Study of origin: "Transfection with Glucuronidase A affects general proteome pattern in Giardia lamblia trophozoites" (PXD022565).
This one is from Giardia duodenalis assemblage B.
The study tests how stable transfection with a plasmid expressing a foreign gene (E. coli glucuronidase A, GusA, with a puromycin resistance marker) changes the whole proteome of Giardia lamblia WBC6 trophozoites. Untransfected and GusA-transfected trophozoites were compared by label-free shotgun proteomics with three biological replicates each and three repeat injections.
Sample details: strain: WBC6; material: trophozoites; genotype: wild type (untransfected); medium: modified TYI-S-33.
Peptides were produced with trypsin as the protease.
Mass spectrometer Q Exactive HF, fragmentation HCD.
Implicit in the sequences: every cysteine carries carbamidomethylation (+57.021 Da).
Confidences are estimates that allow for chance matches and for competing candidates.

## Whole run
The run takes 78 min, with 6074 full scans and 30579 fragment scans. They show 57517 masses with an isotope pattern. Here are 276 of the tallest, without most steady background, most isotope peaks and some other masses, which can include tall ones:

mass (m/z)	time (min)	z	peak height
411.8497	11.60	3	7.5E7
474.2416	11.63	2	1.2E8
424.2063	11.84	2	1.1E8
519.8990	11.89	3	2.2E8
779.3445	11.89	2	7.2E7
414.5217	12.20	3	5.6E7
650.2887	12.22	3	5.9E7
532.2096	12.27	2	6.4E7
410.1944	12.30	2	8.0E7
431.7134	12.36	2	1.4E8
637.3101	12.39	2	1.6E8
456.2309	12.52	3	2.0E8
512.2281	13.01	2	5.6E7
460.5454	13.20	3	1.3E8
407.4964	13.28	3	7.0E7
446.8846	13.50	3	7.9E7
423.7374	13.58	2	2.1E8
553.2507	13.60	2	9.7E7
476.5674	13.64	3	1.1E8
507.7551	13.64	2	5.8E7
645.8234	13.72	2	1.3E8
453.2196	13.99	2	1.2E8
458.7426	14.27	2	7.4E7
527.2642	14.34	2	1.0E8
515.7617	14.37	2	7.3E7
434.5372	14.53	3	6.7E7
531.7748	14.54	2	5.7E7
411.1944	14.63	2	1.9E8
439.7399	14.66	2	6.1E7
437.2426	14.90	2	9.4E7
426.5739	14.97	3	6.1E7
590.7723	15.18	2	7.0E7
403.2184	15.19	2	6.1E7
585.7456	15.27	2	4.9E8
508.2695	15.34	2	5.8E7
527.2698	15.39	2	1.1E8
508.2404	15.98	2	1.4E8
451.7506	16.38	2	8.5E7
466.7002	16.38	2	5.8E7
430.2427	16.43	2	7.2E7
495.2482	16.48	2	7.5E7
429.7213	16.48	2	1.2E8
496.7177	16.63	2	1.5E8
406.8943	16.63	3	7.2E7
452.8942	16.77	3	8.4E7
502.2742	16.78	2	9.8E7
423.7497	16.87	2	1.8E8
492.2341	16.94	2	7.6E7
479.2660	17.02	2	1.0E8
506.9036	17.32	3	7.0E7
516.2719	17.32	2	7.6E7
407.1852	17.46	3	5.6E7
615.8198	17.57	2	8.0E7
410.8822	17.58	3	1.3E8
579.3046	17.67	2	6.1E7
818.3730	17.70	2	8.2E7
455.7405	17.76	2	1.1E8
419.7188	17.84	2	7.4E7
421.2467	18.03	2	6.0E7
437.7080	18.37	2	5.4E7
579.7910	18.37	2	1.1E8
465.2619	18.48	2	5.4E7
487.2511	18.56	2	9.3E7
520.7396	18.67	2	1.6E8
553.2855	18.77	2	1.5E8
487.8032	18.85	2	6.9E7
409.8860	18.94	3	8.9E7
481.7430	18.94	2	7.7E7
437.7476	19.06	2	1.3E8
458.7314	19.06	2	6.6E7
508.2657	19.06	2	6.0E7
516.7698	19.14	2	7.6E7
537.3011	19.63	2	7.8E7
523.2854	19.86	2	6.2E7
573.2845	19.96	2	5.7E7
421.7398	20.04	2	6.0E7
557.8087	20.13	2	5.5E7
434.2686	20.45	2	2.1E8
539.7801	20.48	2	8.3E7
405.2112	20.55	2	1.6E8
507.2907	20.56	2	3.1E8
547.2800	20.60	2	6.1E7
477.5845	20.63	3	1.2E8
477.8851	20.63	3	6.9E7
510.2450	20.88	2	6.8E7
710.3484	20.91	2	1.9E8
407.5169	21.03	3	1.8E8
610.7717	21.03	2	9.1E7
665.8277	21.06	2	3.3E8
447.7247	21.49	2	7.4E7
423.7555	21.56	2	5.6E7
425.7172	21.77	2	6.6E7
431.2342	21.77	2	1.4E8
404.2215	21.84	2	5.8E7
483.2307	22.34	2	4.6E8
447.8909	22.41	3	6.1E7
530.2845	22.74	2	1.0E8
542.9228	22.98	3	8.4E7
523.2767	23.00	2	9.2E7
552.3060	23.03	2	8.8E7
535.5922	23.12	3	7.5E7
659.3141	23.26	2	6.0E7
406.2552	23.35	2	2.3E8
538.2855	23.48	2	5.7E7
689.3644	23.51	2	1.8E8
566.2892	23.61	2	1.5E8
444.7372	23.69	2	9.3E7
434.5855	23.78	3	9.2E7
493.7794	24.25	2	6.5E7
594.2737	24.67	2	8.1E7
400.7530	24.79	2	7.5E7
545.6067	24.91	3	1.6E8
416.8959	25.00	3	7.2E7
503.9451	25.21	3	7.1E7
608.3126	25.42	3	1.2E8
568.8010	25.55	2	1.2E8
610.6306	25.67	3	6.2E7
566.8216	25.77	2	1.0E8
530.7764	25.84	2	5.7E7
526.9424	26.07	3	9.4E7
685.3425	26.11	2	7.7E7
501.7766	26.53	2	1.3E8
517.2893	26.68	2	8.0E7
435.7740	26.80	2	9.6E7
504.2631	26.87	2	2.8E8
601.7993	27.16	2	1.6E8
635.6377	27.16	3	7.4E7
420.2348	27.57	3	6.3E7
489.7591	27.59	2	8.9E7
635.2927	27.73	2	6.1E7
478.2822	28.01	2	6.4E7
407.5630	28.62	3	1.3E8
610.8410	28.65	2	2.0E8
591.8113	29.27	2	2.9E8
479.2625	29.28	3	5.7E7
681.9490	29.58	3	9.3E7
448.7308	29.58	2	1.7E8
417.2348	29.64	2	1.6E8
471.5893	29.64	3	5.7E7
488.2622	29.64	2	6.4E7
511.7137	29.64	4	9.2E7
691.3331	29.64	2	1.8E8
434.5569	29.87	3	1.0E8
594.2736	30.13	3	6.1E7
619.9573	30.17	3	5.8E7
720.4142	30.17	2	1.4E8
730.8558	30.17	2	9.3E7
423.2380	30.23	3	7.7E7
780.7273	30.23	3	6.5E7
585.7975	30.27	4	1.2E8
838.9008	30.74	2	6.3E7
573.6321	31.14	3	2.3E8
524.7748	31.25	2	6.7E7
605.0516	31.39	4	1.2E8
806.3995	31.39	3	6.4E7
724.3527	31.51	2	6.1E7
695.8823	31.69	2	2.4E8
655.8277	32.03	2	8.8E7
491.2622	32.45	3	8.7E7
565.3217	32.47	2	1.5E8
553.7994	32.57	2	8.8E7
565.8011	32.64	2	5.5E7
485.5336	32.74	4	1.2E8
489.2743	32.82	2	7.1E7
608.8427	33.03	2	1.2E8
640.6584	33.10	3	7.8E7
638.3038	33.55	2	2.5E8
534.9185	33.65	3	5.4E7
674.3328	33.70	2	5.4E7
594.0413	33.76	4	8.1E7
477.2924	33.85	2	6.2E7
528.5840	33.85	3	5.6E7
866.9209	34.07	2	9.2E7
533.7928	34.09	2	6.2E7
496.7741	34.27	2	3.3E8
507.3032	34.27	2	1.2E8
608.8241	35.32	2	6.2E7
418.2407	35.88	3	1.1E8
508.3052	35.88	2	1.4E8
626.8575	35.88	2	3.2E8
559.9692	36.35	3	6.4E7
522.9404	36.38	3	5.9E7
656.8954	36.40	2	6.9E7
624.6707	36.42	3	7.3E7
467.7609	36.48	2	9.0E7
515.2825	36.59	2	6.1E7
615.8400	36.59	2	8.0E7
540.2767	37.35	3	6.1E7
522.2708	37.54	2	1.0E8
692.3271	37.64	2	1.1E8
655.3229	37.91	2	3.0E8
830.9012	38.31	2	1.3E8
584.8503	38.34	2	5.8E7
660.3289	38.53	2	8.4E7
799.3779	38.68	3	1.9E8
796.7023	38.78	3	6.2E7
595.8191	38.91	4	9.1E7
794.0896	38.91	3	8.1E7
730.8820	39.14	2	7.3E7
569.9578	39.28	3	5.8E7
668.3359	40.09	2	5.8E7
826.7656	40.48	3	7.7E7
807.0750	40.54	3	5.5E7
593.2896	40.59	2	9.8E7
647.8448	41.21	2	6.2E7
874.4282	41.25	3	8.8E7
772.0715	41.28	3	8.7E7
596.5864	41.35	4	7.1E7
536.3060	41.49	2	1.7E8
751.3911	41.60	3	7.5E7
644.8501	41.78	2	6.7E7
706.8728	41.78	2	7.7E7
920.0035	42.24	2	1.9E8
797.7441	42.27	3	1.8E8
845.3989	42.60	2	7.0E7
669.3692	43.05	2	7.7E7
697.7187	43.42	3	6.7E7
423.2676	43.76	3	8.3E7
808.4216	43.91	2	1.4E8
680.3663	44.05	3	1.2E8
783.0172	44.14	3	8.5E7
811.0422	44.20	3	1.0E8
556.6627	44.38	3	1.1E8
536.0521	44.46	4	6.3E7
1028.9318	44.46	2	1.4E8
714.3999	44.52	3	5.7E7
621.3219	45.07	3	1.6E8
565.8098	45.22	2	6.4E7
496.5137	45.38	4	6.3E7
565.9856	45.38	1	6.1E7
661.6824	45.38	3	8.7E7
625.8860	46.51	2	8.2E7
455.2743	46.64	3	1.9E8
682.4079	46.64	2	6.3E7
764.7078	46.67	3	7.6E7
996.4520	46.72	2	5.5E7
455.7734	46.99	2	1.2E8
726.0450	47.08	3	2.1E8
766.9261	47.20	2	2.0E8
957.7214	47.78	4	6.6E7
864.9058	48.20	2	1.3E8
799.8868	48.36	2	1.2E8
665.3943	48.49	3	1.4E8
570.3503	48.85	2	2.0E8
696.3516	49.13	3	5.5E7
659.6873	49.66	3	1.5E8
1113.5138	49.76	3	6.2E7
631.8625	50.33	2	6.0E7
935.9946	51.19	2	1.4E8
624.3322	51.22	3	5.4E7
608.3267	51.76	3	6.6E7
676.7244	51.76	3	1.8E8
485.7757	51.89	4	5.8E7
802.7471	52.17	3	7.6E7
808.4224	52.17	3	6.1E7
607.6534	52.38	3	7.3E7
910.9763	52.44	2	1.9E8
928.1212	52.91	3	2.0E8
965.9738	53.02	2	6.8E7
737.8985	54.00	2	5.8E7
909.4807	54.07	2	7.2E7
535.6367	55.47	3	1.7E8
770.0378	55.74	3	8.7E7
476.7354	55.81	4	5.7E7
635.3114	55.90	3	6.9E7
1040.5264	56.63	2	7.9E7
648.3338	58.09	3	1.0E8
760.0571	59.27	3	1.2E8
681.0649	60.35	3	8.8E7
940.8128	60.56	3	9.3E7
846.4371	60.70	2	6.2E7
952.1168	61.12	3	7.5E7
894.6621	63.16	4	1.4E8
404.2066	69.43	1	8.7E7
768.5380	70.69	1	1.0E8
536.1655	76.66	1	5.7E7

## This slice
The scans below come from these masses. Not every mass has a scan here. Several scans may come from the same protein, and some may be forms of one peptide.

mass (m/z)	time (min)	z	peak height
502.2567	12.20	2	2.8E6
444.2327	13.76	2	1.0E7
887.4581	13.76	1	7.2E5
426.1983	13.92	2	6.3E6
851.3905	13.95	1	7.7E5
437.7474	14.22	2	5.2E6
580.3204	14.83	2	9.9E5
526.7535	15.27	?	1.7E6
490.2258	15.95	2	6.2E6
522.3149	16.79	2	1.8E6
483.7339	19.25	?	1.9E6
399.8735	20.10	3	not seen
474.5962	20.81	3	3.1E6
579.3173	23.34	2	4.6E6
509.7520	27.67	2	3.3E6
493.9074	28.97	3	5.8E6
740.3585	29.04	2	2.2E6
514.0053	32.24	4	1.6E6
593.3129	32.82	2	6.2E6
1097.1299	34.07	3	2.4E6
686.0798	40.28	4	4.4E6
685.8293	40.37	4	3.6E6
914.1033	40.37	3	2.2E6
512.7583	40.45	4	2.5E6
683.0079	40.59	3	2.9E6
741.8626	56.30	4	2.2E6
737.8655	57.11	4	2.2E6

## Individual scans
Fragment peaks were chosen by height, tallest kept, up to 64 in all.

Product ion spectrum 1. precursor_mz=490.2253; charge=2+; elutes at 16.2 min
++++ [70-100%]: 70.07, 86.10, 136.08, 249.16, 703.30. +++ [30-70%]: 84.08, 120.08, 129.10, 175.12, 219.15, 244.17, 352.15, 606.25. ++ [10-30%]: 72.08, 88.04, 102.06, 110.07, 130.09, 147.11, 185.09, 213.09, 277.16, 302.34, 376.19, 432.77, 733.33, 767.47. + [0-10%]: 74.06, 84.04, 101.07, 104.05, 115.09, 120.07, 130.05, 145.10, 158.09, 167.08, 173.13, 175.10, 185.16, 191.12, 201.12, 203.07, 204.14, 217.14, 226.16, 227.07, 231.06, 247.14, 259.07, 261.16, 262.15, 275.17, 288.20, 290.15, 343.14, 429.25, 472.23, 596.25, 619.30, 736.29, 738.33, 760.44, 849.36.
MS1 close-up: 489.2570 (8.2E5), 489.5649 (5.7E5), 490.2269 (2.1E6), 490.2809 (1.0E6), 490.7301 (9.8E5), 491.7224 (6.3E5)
Peak assignments: 86.10 Imm-L/I; 136.08 Imm-Y; 249.16 a2; 70.07 Imm-P; 703.30 y7; 175.12 y1; 352.15 y7++; 606.25 y6; 185.09 internal PD-CO; 376.19 y4; 213.09 internal PD; 277.16 b2; 88.04 Imm-D; 203.07 internal DD-CO; 158.09 y1-NH3; 343.14 y7-H2O++; 231.06 internal DD
Ranking: {"YLPDDGSGR": "80%"}

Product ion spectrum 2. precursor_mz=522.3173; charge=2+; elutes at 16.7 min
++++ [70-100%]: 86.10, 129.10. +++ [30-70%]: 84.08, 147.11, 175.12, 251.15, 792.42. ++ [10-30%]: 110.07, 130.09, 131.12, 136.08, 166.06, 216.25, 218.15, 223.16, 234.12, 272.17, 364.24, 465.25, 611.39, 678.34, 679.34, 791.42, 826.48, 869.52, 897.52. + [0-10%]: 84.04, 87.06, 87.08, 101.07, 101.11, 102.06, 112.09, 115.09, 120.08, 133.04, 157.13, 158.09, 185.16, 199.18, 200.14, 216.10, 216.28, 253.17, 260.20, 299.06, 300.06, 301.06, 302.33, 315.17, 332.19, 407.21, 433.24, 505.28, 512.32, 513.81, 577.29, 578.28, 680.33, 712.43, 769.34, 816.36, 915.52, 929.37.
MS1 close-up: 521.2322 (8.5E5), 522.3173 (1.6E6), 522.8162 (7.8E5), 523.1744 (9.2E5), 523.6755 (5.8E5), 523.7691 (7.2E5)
Peak assignments: 86.10 Imm-L/I; 129.10 y1-H2O; 147.11 y1; 84.08 Imm-K-NH3; 130.09 y1-NH3; 218.15 y2; 826.48 b7; 869.52 a8; 611.39 b5; 897.52 b8; 87.06 Imm-N; 84.04 Imm-E-H2O; 712.43 b6; 102.06 Imm-E; 200.14 y2-H2O; 332.19 y3; 112.09 Imm-R-NH3; 315.17 y3-NH3; 433.24 y4; 101.11 Imm-K; 253.17 b2-NH3; 512.32 b4
Ranking: {"LRELVTNAK": "90%"}

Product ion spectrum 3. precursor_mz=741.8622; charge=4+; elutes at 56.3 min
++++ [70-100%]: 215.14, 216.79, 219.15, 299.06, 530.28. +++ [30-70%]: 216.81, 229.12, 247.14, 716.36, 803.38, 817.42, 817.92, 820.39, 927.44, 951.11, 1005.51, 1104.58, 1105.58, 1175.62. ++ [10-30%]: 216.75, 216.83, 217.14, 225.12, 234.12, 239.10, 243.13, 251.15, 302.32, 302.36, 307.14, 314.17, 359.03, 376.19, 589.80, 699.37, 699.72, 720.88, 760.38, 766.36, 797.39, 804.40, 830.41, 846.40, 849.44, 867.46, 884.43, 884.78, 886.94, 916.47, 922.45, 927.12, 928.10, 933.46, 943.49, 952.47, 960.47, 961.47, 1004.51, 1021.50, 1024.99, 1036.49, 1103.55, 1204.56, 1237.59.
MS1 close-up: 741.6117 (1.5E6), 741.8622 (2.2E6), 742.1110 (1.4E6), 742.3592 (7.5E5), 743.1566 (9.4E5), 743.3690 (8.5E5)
Peak assignments: 530.28 y8++; 803.38 y19+++; 314.17 b3; 1024.99 y16++; 846.40 y20+++; 1204.56 y19++; 927.12 y22+++; 766.36 y12++; 886.94 y14++; 960.47 y15++; 830.41 y13++
Ranking: {"IAELEMEVEM(ox)LKEDLDLREEEVER isolated at M+1": "75%", "IAELEM(ox)EVEMLKEDLDLREEEVER isolated at M+1": "15%"}
Positional isomers that this scan does not fully resolve.

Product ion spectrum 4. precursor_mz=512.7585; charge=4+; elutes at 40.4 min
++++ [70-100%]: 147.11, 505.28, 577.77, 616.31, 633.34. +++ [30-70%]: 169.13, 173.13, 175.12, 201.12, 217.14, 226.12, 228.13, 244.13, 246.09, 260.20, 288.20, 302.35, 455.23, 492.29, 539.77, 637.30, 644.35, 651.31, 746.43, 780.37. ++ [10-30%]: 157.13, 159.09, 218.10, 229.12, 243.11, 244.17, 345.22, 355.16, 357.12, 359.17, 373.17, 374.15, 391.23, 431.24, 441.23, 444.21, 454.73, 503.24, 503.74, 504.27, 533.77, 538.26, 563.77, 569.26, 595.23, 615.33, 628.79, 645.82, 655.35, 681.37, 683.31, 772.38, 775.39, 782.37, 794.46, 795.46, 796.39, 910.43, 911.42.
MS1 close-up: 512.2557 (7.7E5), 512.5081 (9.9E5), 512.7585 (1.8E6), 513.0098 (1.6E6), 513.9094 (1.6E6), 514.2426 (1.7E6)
Peak assignments: 577.77 b10++; 616.31 y5-NH3; 505.28 y4; 633.34 y5; 147.11 y1; 260.20 y2; 651.31 b11++; 226.12 b2-H2O; 246.09 internal NM; 746.43 y6; 244.13 b2; 228.13 internal LN; 455.23 b8++; 503.74 b9-NH3++; 243.11 internal QN; 374.15 internal QNM; 359.17 internal NMI; 391.23 y3; 444.21 b4; 218.10 internal NM-CO; 503.24 b9-H2O++; 373.17 b3; 355.16 b3-H2O; 569.26 b10-NH3++; 772.38 b7
Ranking: {"DKEALNTHNMFLQNMIK isolated at M+1": "99%"}

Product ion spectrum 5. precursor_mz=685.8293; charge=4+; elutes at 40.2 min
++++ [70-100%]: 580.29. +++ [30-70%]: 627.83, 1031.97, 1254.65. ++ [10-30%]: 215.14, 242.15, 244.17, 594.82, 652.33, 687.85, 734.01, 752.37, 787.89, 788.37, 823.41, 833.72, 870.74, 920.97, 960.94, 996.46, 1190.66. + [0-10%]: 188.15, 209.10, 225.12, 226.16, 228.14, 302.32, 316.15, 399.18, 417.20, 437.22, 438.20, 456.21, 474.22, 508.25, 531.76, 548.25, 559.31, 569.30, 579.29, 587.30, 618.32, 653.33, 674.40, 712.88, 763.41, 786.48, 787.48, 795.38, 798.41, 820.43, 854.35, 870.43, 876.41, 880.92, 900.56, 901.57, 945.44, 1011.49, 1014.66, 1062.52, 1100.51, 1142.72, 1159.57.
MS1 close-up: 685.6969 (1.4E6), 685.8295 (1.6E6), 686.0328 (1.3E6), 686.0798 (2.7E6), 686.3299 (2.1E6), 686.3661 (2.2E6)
Peak assignments: 1031.97 y19++; 833.72 y23+++; 787.89 y14++; 687.85 y12++; 752.37 y13++; 996.46 y18++; 594.82 y10++; 734.01 y20+++; 242.15 b2; 823.41 y15++; 960.94 y17++; 652.33 y11++; 880.92 y16++; 1100.51 y20++; 225.12 b2-NH3; 437.22 internal DALH; 548.25 b10++; 876.41 y24+++; 618.32 y5; 820.43 b8; 795.38 y22+++
Ranking: {"LQDALHAACDAAEADALRTENESLR": "99%"}
Likely co-fragmented peptide: TISDLTGIPLVM(ox)HGSSSVPK [z=3] - 215.14 b2; 244.17 y2; 417.20 b4; 798.41 y8; 945.44 y9; 1254.65 y12

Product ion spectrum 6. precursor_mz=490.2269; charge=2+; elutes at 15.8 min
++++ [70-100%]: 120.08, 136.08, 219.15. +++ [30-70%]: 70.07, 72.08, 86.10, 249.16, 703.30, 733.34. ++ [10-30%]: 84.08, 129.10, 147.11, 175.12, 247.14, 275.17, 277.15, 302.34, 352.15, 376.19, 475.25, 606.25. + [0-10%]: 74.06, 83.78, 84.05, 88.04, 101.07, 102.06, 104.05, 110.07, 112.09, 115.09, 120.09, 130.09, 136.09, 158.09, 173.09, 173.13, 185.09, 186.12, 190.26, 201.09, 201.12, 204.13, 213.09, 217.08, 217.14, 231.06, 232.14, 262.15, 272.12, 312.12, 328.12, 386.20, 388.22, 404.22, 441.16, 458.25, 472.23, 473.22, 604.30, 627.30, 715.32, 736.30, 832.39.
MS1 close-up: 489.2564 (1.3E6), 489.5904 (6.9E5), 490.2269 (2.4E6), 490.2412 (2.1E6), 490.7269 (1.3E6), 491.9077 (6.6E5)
Peak assignments: 136.08 Imm-Y; 249.16 a2; 703.30 y7; 86.10 Imm-L/I; 70.07 Imm-P; 352.15 y7++; 606.25 y6; 376.19 y4; 175.12 y1; 277.15 b2; 213.09 internal PD; 185.09 internal PD-CO; 88.04 Imm-D; 473.22 y5-H2O; 328.12 internal PDD; 158.09 y1-NH3; 231.06 internal DD; 112.09 Imm-R-NH3; 232.14 y2
Ranking: {"YLPDDGSGR": "99%"}
Likely co-fragmented peptide: FVEEAEAGK [z=2] - 147.11 y1; 204.13 y2; 247.14 b2; 275.17 y3; 404.22 y4; 475.25 y5; 604.30 y6; 733.34 y7

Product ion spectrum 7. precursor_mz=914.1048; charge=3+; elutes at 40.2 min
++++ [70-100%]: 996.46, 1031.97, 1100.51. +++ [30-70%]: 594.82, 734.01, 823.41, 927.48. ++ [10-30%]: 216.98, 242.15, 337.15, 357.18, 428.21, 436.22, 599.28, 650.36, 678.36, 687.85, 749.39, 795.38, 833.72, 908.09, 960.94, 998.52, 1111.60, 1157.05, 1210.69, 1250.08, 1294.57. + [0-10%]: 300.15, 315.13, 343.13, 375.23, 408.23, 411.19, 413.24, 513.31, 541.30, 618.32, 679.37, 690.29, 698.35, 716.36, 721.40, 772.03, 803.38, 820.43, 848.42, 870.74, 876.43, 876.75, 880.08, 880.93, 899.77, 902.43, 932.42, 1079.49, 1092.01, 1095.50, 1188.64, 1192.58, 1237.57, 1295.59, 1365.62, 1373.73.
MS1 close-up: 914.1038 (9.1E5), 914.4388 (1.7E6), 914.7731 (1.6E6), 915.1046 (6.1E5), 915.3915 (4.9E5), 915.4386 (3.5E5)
The same neutral mass as scan 5, at another charge and at about the same time. The peaks in common include that scan's y15++, y16++, y17++, y18++, y19++, y20++, y22+++ and y23+++.
Peak assignments: 1031.97 y19++; 1100.51 y20++; 996.46 y18++; 594.82 y10++; 823.41 y15++; 428.21 b4; 678.36 b6; 960.94 y17++; 1250.08 y23++; 749.39 b7; 1157.05 y21++; 833.72 y23+++; 357.18 b3; 687.85 y12++; 242.15 b2; 650.36 a6; 908.09 precursor-H2O+++; 795.38 y22+++; 300.15 internal DAL; 375.23 y3; 1095.50 b10; 1188.64 y10; 880.93 y16++; 848.42 y7; 820.43 b8; 1237.57 b12; 315.13 internal QDA; 541.30 b5; 618.32 y5; 1192.58 y22++; 411.19 b4-NH3; 721.40 a7
Ranking: {"LQDALHAACDAAEADALRTENESLR": "99%"}

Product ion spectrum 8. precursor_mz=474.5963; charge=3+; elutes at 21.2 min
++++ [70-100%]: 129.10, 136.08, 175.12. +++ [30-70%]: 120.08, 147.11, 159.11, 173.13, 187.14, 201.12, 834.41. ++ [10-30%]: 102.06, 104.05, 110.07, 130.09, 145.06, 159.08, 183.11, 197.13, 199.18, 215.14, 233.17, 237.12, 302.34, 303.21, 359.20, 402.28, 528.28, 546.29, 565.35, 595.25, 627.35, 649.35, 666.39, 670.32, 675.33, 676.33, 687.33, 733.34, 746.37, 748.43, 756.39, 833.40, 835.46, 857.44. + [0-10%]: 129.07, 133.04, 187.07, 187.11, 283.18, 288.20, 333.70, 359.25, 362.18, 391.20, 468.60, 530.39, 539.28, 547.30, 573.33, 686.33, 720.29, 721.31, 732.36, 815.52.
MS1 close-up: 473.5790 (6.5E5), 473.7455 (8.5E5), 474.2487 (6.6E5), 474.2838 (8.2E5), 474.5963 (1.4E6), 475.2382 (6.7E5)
Peak assignments: 175.12 y1; 136.08 Imm-Y; 102.06 Imm-E; 528.28 b4; 402.28 y3; 756.39 b6; 666.39 y5; 627.35 b5; 565.35 y4; 303.21 y2; 857.44 b7; 333.70 y5++; 468.60 precursor-H2O+++; 283.18 y4++
Ranking: {"LREEVETYVKR": "99%"}
Likely co-fragmented peptide: LSAEEIER [z=2] - 201.12 b2; 546.29 y4; 675.33 y5; 746.37 y6; 833.40 y7

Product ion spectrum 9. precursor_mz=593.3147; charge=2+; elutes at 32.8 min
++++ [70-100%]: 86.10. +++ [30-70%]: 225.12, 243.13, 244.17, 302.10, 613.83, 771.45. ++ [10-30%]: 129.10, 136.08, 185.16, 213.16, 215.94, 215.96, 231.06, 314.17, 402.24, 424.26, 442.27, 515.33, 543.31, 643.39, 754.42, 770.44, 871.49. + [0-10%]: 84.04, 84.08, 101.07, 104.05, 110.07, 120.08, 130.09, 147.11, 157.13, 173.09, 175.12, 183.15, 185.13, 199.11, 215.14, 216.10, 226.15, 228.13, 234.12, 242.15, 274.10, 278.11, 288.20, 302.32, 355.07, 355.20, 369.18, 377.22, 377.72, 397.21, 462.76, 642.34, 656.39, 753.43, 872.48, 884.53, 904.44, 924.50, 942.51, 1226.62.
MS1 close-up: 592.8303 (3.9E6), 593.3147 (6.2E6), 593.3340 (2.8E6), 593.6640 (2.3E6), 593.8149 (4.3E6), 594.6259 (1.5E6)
Peak assignments: 86.10 Imm-L/I; 771.45 y6; 302.10 b3; 231.06 b2; 643.39 y5; 402.24 y3; 515.33 y4; 754.42 y6-NH3; 274.10 a3; 175.12 y1; 884.53 y7; 84.04 Imm-Q-NH3; 288.20 y2; 101.07 Imm-Q
Ranking: {"DDAIQQLNLR": "99%"}

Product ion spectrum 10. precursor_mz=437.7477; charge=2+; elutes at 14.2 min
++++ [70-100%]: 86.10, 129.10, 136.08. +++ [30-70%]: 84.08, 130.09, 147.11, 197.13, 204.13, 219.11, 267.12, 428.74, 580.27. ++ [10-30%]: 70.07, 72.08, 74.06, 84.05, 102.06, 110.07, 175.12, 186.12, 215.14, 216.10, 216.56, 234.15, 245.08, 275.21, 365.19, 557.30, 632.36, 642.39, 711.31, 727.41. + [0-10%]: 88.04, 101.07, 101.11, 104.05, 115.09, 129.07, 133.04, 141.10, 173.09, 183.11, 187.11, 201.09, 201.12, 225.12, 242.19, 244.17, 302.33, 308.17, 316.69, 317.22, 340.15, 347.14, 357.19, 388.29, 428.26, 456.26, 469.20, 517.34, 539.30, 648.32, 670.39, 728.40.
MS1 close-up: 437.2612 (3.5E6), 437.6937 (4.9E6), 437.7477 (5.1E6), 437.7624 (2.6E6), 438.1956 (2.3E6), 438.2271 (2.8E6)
Peak assignments: 86.10 Imm-L/I; 129.10 y1-H2O; 84.08 Imm-K-NH3; 147.11 y1; 428.74 precursor-H2O++; 130.09 y1-NH3; 215.14 a2; 102.06 a1; 632.36 y5; 275.21 y2; 84.05 Imm-E-H2O; 225.12 b2-H2O; 340.15 b3-H2O; 517.34 y4; 316.69 y5++; 388.29 y3; 101.11 Imm-K; 88.04 Imm-D; 308.17 y5-NH3++; 469.20 b4-H2O
Ranking: {"EIDELKK": "85%", "ELDELKK": "15%"}
Mass alone cannot separate the I and L versions.
Likely co-fragmented peptide: RAEVTLGK [z=2] - 204.13 y2; 317.22 y3; 357.19 b3; 456.26 b4; 557.30 b5; 670.39 b6; 727.41 b7

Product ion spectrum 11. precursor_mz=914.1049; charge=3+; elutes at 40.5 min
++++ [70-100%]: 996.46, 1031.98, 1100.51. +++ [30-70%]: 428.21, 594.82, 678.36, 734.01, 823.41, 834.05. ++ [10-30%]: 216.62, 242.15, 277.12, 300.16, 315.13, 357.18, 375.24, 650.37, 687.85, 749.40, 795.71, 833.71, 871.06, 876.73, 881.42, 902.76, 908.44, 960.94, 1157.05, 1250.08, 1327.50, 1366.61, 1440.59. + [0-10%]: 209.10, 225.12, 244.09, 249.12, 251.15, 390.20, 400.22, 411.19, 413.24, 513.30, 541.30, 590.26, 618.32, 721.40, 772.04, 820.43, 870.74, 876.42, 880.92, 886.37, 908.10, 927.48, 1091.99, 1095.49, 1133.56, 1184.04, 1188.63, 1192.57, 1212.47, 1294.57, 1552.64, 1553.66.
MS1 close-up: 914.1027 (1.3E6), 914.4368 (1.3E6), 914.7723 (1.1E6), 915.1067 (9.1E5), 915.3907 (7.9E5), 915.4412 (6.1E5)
The same precursor as scan 7 and at about the same time. Shared peaks include that scan's y16++, y17++, y18++, y19++, y20++, y21++, y22++ and y23++.
Peak assignments: 1031.98 y19++; 1100.51 y20++; 996.46 y18++; 594.82 y10++; 823.41 y15++; 678.36 b6; 428.21 b4; 960.94 y17++; 1250.08 y23++; 357.18 b3; 242.15 b2; 749.40 b7; 1157.05 y21++; 650.37 a6; 908.44 precursor-NH3+++; 687.85 y12++; 300.16 internal DAL; 881.42 y16++ M+1; 315.13 internal QDA; 375.24 y3; 1366.61 b13; 1188.63 y10; 541.30 b5; 820.43 b8; 225.12 b2-NH3; 1192.57 y22++; 721.40 a7; 244.09 internal QD; 1091.99 y20-NH3++; 411.19 b4-NH3; 513.30 a5; 880.92 y16++; 618.32 y5; 1095.49 b10; 209.10 internal HA; 400.22 a4; 251.15 internal LH; 908.10 precursor-H2O+++
Ranking: {"LQDALHAACDAAEADALRTENESLR": "99%"}

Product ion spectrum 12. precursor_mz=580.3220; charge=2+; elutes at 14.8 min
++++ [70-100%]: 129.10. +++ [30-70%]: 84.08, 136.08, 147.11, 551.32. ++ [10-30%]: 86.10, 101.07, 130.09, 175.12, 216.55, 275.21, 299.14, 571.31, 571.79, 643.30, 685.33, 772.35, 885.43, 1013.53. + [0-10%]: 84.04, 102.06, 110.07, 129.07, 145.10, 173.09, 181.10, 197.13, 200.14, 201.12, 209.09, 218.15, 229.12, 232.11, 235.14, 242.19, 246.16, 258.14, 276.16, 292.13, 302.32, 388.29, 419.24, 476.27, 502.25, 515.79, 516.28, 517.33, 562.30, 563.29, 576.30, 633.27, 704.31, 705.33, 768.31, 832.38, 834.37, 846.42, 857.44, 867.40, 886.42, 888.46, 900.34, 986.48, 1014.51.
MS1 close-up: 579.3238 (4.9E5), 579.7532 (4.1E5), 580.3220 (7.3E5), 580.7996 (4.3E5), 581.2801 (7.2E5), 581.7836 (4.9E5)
Compared with scan 10, the neutral mass is about 285.15 Da heavier. Shared peaks include scan 10's y1, y2, y3 and y4.
Peak assignments: 129.10 y1-H2O; 147.11 y1; 84.08 Imm-K-NH3; 885.43 b7; 571.31 precursor-H2O++; 130.09 y1-NH3; 86.10 Imm-L/I; 772.35 b6; 643.30 b5; 1013.53 b8; 275.21 y2; 102.06 a1; 857.44 a7; 517.33 y4; 388.29 y3; 515.79 y8++; 84.04 Imm-E-H2O
Ranking: {"EREIDELKK": "85%", "ERELDELKK": "15%"}
Mass alone cannot separate the I and L versions.

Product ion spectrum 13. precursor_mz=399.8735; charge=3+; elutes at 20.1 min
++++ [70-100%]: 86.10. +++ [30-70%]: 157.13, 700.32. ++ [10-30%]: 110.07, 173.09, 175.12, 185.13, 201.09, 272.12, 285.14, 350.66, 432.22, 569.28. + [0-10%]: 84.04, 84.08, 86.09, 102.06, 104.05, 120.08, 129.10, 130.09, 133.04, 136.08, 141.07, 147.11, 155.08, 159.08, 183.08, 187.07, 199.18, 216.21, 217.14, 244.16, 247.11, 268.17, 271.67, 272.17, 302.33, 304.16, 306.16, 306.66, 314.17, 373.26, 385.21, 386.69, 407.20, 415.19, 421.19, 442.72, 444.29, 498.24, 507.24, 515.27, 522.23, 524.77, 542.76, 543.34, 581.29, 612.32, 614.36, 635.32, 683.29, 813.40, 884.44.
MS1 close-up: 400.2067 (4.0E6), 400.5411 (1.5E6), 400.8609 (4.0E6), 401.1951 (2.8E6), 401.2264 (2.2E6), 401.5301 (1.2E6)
Peak assignments: 86.10 Imm-L/I; 157.13 a2; 700.32 y5; 201.09 internal AE; 569.28 y4; 185.13 b2; 272.12 internal AEA; 175.12 y1; 173.09 internal AE-CO; 432.22 y3; 110.07 Imm-H; 350.66 y5++; 285.14 y4++; 442.72 y7++; 498.24 y8-H2O++; 102.06 Imm-E; 813.40 y6; 884.44 y7; 104.05 Imm-M; 407.20 y6++; 542.76 y9++; 84.04 Imm-E-H2O; 314.17 b3; 507.24 y8++; 183.08 internal AE-H2O; 304.16 y2; 385.21 b4; 683.29 y5-NH3; 415.19 y3-NH3
Ranking: {"LAEAIMHQER": "99%"}

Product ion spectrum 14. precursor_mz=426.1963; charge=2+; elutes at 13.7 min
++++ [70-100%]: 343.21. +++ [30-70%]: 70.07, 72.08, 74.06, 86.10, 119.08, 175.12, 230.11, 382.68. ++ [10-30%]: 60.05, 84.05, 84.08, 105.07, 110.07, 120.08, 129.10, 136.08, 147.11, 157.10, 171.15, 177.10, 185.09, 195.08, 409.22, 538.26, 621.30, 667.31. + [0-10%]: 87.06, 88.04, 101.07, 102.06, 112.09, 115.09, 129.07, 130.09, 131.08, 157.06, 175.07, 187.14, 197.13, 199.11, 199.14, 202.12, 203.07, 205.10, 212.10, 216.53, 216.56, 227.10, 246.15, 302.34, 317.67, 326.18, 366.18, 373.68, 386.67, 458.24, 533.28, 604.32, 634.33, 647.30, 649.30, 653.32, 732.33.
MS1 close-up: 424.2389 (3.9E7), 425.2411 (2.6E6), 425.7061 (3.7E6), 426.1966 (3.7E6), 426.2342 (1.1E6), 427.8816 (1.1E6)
Peak assignments: 70.07 Imm-P; 382.68 y6++; 175.12 y1; 157.10 a2; 667.31 y5; 84.05 Imm-E-H2O; 136.08 Imm-Y; 538.26 y4; 185.09 b2; 60.05 a1; 409.22 y3; 102.06 Imm-E; 373.68 y6-H2O++; 246.15 y2; 649.30 y5-H2O; 112.09 Imm-R-NH3
Ranking: {"SPEEYAR": "99%"}

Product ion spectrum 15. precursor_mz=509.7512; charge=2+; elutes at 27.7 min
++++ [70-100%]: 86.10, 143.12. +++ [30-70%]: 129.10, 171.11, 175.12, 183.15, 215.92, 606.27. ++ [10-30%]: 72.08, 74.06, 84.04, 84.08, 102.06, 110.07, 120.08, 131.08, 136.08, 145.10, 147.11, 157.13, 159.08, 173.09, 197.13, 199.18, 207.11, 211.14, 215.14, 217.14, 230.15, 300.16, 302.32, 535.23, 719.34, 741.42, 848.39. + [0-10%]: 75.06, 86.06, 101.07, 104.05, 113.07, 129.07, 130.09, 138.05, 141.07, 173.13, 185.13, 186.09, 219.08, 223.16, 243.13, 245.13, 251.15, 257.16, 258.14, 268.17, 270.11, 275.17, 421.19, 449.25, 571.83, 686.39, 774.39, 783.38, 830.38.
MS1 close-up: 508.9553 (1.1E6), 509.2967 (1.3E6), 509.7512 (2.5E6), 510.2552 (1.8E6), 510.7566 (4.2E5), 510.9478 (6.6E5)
Peak assignments: 86.10 Imm-L/I; 143.12 a2; 171.11 b2; 606.27 y5; 175.12 y1; 719.34 y6; 848.39 y7; 102.06 Imm-E; 300.16 b3; 84.04 Imm-E-H2O; 535.23 y4; 104.05 Imm-M; 421.19 y3; 830.38 y7-H2O
Ranking: {"GIEIANMDR": "99%"}

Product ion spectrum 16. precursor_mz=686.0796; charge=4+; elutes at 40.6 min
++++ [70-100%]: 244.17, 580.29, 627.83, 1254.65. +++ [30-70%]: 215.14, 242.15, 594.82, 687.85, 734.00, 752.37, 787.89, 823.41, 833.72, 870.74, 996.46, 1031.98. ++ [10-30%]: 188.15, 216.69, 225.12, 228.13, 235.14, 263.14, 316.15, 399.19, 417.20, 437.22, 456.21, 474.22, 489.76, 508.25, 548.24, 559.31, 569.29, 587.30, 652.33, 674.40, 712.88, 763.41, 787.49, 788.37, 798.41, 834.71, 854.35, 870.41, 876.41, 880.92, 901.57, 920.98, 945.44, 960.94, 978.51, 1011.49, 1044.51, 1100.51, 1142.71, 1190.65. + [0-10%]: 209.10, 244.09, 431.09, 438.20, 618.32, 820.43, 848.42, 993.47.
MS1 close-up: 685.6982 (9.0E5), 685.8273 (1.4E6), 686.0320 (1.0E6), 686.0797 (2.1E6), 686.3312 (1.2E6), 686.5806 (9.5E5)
Peak assignments: 1031.98 y19++; 833.72 y23+++; 996.46 y18++; 752.37 y13++; 787.89 y14++; 687.85 y12++; 594.82 y10++; 242.15 b2; 734.00 y20+++; 823.41 y15++; 960.94 y17++; 880.92 y16++; 652.33 y11++; 437.22 internal DALH; 548.24 b10++; 1100.51 y20++; 225.12 b2-NH3; 876.41 y24+++; 618.32 y5; 820.43 b8; 848.42 y7
Ranking: {"LQDALHAACDAAEADALRTENESLR isolated at M+1": "99%"}

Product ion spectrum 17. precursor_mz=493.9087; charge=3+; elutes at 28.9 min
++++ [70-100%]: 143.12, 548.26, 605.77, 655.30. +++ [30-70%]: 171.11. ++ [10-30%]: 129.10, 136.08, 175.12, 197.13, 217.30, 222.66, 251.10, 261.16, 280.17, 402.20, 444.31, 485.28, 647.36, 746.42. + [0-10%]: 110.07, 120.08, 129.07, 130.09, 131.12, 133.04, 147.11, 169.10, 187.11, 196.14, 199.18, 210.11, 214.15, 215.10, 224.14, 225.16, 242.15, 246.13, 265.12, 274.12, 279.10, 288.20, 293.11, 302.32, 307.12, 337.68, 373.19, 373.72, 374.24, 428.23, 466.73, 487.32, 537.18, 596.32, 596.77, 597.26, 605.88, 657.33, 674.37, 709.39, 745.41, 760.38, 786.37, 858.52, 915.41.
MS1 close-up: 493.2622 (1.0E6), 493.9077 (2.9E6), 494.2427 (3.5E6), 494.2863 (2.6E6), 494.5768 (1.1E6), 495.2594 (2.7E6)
Peak assignments: 143.12 a2; 548.26 y8++; 605.77 y9++; 655.30 y10++; 171.11 b2; 280.17 y4++; 136.08 Imm-Y; 251.10 internal DY-CO; 175.12 y1; 222.66 y3++; 402.20 y6++; 444.31 y3; 786.37 y6-NH3; 288.20 y2; 466.73 y7++; 337.68 y5++; 597.26 y9-NH3++; 215.10 internal VD; 279.10 internal DY; 265.12 internal YE-CO; 657.33 y5-NH3; 187.11 internal VD-CO; 915.41 y7-NH3; 293.11 internal YE; 596.77 b10++; 537.18 internal DYEE
Ranking: {"GLVDYEEDDRLR": "99%"}

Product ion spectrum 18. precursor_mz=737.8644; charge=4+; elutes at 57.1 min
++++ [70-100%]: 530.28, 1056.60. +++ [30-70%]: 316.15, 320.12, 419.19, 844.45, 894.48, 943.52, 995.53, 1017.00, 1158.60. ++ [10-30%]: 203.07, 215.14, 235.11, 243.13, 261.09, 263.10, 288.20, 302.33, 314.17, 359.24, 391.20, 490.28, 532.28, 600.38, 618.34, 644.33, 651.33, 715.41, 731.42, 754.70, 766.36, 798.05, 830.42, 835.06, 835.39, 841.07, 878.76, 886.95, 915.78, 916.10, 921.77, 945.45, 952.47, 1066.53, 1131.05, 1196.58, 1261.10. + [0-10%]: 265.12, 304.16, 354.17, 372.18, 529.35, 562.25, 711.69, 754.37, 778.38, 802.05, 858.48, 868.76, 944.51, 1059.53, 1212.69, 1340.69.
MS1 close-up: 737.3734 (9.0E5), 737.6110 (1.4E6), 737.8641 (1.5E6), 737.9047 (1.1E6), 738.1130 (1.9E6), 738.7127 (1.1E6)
Peak assignments: 530.28 y8++; 1017.00 y16++; 798.05 y19+++; 1066.53 y17++; 314.17 b3; 1131.05 y18++; 952.47 y15++; 878.76 y21+++; 841.07 y20+++; 532.28 y4; 945.45 y23+++; 886.95 y14++; 921.77 y22+++; 830.42 y13++; 1196.58 y19++; 644.33 y10++; 766.36 y12++; 1261.10 y20++; 372.18 internal ELE; 1059.53 y8; 354.17 internal ELE-H2O; 304.16 y2; 754.37 y18+++
Ranking: {"IAELEMEVEMLKEDLDLREEEVER isolated at M+1": "99%"}

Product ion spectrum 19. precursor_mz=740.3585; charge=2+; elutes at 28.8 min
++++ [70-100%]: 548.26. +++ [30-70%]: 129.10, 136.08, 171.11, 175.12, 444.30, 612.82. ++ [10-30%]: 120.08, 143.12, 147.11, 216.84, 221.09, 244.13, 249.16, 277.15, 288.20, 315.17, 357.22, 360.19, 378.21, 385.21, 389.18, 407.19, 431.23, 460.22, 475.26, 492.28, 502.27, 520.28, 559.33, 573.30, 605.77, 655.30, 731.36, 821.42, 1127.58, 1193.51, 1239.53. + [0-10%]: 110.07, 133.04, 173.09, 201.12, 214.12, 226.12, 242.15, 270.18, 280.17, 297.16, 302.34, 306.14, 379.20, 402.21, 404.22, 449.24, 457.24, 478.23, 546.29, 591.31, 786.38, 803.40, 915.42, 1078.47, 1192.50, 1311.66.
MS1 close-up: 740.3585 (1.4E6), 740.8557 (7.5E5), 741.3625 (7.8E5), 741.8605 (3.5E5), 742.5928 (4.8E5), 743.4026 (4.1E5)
The same neutral mass as scan 17, at another charge and at about the same time. Shared peaks include that scan's b2, y1, y2, y3, y6++, y8++, y9++ and y10++.
Peak assignments: 548.26 y8++; 136.08 Imm-Y; 175.12 y1; 444.30 y3; 171.11 b2; 143.12 a2; 1193.51 y9-NH3; 559.33 y4; 731.36 precursor-H2O++; 357.22 a4; 655.30 y10++; 288.20 y2; 605.77 y9++; 385.21 b4; 915.42 y7-NH3; 402.21 y6++; 270.18 b3; 1192.50 b10; 786.38 y6-NH3; 803.40 y6; 1078.47 y8-NH3
Ranking: {"GLVDYEEDDRLR": "99%"}

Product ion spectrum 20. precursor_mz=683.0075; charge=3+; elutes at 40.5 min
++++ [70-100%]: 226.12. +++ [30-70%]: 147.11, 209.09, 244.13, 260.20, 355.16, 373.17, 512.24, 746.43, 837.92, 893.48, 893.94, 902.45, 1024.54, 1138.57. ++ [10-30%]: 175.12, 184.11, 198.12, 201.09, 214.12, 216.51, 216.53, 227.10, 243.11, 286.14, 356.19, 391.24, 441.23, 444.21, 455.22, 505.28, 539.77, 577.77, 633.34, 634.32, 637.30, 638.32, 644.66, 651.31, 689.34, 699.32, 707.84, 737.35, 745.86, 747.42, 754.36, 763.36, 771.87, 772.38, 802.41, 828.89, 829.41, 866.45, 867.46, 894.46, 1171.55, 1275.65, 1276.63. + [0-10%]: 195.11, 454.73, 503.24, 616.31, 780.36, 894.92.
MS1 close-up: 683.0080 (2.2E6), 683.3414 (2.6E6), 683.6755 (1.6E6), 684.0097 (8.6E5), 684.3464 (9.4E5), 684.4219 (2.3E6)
Peak assignments: 226.12 b2-H2O; 893.48 y7; 147.11 y1; 837.92 y14++; 902.45 y15++; 1138.57 y9; 244.13 b2; 746.43 y6; 373.17 b3; 1024.54 y8; 893.94 y15-NH3++; 260.20 y2; 355.16 b3-H2O; 512.24 b9++; 829.41 y14-NH3++; 633.34 y5; 638.32 y10++; 505.28 y4; 828.89 b14++; 772.38 b7; 745.86 y12++; 707.84 b12++; 651.31 b11++; 771.87 b13++; 243.11 internal QN; 227.10 b2-NH3; 1275.65 y10; 802.41 y13++; 455.22 b8++; 391.24 y3; 577.77 b10++; 763.36 b13-NH3++; 201.09 internal EA; 444.21 b4; 356.19 internal LQN; 644.66 y16+++; 737.35 y12-NH3++; 754.36 b7-H2O; 699.32 b12-NH3++; 616.31 y5-NH3; 503.24 b9-H2O++
Ranking: {"DKEALNTHNMFLQNMIK": "99%"}

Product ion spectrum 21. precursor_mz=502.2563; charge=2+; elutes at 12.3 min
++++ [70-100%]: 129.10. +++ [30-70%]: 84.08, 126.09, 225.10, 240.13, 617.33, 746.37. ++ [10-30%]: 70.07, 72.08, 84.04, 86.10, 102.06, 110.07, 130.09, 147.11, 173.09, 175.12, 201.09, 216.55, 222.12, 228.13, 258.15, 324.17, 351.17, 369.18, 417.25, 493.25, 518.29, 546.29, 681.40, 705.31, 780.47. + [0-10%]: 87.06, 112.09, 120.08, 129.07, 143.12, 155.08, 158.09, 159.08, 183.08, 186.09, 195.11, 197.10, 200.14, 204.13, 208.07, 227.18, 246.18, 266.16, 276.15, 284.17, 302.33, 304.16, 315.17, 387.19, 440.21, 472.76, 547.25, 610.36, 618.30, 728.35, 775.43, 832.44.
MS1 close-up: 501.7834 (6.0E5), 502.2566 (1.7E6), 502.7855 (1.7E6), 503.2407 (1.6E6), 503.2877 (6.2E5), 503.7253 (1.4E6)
Peak assignments: 84.08 Imm-K-NH3; 746.37 y6; 240.13 b2-H2O; 617.33 y5; 175.12 y1; 493.25 precursor-H2O++; 417.25 y3; 102.06 a1; 86.10 Imm-L/I; 546.29 y4; 84.04 Imm-E-H2O; 369.18 b3-H2O; 258.15 b2; 304.16 y2; 728.35 y6-H2O; 387.19 b3; 112.09 Imm-R-NH3; 158.09 y1-NH3; 440.21 b4-H2O
Ranking: {"EKEAEIER": "99%"}

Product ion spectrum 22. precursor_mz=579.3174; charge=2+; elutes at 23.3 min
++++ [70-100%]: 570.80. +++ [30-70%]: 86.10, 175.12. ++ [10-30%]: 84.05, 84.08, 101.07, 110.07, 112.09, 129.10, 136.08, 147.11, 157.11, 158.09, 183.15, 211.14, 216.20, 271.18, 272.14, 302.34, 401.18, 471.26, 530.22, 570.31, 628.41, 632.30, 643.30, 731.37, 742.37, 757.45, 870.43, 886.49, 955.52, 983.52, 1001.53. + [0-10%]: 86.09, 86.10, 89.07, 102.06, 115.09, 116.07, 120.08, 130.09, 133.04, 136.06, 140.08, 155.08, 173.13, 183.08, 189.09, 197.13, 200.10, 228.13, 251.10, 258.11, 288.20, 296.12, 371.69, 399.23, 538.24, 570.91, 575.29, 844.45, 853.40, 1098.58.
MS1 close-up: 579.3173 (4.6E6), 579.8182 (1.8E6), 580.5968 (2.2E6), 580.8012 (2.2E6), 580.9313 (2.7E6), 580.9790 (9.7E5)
Peak assignments: 570.80 precursor-NH3++; 175.12 y1; 86.10 Imm-L/I; 742.37 b6; 643.30 b5; 870.43 b7; 101.07 Imm-Q; 272.14 b2; 1001.53 y8; 628.41 y5; 570.31 precursor-H2O++; 84.05 Imm-E-H2O; 158.09 y1-NH3; 530.22 b4; 112.09 Imm-R-NH3; 886.49 y7; 757.45 y6; 157.11 y1-H2O; 271.18 y2-NH3; 401.18 b3; 955.52 a8; 983.52 b8; 399.23 y3-NH3; 853.40 b7-NH3; 228.13 internal VQ; 288.20 y2; 102.06 Imm-E; 371.69 b6++
Ranking: {"RDEEIVQLR": "99%"}

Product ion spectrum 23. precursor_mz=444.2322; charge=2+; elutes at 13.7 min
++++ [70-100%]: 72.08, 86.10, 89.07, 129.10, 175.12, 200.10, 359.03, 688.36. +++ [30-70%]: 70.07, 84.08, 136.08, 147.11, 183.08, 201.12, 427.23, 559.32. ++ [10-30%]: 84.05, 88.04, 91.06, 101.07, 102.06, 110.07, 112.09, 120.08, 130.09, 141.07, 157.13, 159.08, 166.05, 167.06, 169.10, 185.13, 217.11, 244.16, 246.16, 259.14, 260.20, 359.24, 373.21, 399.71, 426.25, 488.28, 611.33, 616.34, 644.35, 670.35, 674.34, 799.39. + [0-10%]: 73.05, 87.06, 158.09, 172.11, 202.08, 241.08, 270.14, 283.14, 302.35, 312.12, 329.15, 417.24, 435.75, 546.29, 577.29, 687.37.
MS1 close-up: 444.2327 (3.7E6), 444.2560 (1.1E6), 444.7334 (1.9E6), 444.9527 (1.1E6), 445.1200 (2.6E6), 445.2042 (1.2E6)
Peak assignments: 688.36 y6; 86.10 Imm-L/I; 175.12 y1; 200.10 b2; 183.08 b2-NH3; 559.32 y5; 359.24 y3; 399.71 y7-H2O++; 488.28 y4; 799.39 y7-NH3; 102.06 Imm-E; 101.07 Imm-Q; 84.05 Imm-E-H2O; 246.16 y2; 670.35 y6-H2O; 112.09 Imm-R-NH3; 158.09 y1-NH3; 329.15 b3; 312.12 b3-NH3; 172.11 a2
Ranking: {"AQEAEIAR": "99%"}

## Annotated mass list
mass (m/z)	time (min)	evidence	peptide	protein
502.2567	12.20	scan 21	EKEAEIER	Chromosome segregation protein SMC/ coiled-coil protein (A0A132NMY2)
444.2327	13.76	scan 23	AQEAEIAR	Chromosome segregation protein SMC/ coiled-coil protein (A0A132NMY2)
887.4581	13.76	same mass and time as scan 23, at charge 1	AQEAEIAR	Chromosome segregation protein SMC/ coiled-coil protein (A0A132NMY2)
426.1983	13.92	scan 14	SPEEYAR	Chromosome segregation protein SMC/ coiled-coil protein (A0A132NMY2)
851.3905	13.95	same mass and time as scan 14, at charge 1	SPEEYAR	Chromosome segregation protein SMC/ coiled-coil protein (A0A132NMY2)
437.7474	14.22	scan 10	EIDELKK	Chromosome segregation protein SMC/ coiled-coil protein (A0A132NMY2)
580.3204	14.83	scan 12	EREIDELKK	Chromosome segregation protein SMC/ coiled-coil protein (A0A132NMY2)
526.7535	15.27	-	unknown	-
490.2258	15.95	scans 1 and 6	YLPDDGSGR	Chromosome segregation protein SMC/ coiled-coil protein (A0A132NMY2)
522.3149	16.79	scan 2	LRELVTNAK	Chromosome segregation protein SMC/ coiled-coil protein (A0A132NMY2)
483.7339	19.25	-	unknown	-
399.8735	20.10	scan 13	LAEAIMHQER	Chromosome segregation protein SMC/ coiled-coil protein (A0A132NMY2)
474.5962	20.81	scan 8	LREEVETYVKR	Chromosome segregation protein SMC/ coiled-coil protein (A0A132NMY2)
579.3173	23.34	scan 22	RDEEIVQLR	Chromosome segregation protein SMC/ coiled-coil protein (A0A132NMY2)
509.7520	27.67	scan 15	GIEIANMDR	Chromosome segregation protein SMC/ coiled-coil protein (A0A132NMY2)
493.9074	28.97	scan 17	GLVDYEEDDRLR	Chromosome segregation protein SMC/ coiled-coil protein (A0A132NMY2)
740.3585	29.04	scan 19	GLVDYEEDDRLR	Chromosome segregation protein SMC/ coiled-coil protein (A0A132NMY2)
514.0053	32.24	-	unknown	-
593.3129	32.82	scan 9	DDAIQQLNLR	Chromosome segregation protein SMC/ coiled-coil protein (A0A132NMY2)
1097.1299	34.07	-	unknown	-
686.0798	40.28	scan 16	LQDALHAACDAAEADALRTENESLR isolated at M+1	Chromosome segregation protein SMC/ coiled-coil protein (A0A132NMY2)
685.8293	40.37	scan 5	LQDALHAACDAAEADALRTENESLR	Chromosome segregation protein SMC/ coiled-coil protein (A0A132NMY2)
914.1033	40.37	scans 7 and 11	LQDALHAACDAAEADALRTENESLR	Chromosome segregation protein SMC/ coiled-coil protein (A0A132NMY2)
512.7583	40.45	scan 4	DKEALNTHNMFLQNMIK isolated at M+1	Chromosome segregation protein SMC/ coiled-coil protein (A0A132NMY2)
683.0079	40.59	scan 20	DKEALNTHNMFLQNMIK	Chromosome segregation protein SMC/ coiled-coil protein (A0A132NMY2)
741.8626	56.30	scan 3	IAELEMEVEM(ox)LKEDLDLREEEVER isolated at M+1 (site uncertain)	Chromosome segregation protein SMC/ coiled-coil protein (A0A132NMY2)
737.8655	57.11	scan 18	IAELEMEVEMLKEDLDLREEEVER isolated at M+1	Chromosome segregation protein SMC/ coiled-coil protein (A0A132NMY2)

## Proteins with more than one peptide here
- Scans 2, 3, 4, 5, 6, 7, 8, 9, 10, 11, 12, 13, 14, 15, 16, 17, 18, 19, 20, 21, 22 and 23: 16 peptides of Chromosome segregation protein SMC/ coiled-coil protein (QR46_4594, A0A132NMY2). These scans cover residues 380-388, 400-408, 467-475, 479-511, 542-550, 640-651, 696-706, 718-727, 788-796, 803-827, 973-1006 and 1221-1227 of its 1620 residues. Scan 1 may belong here too.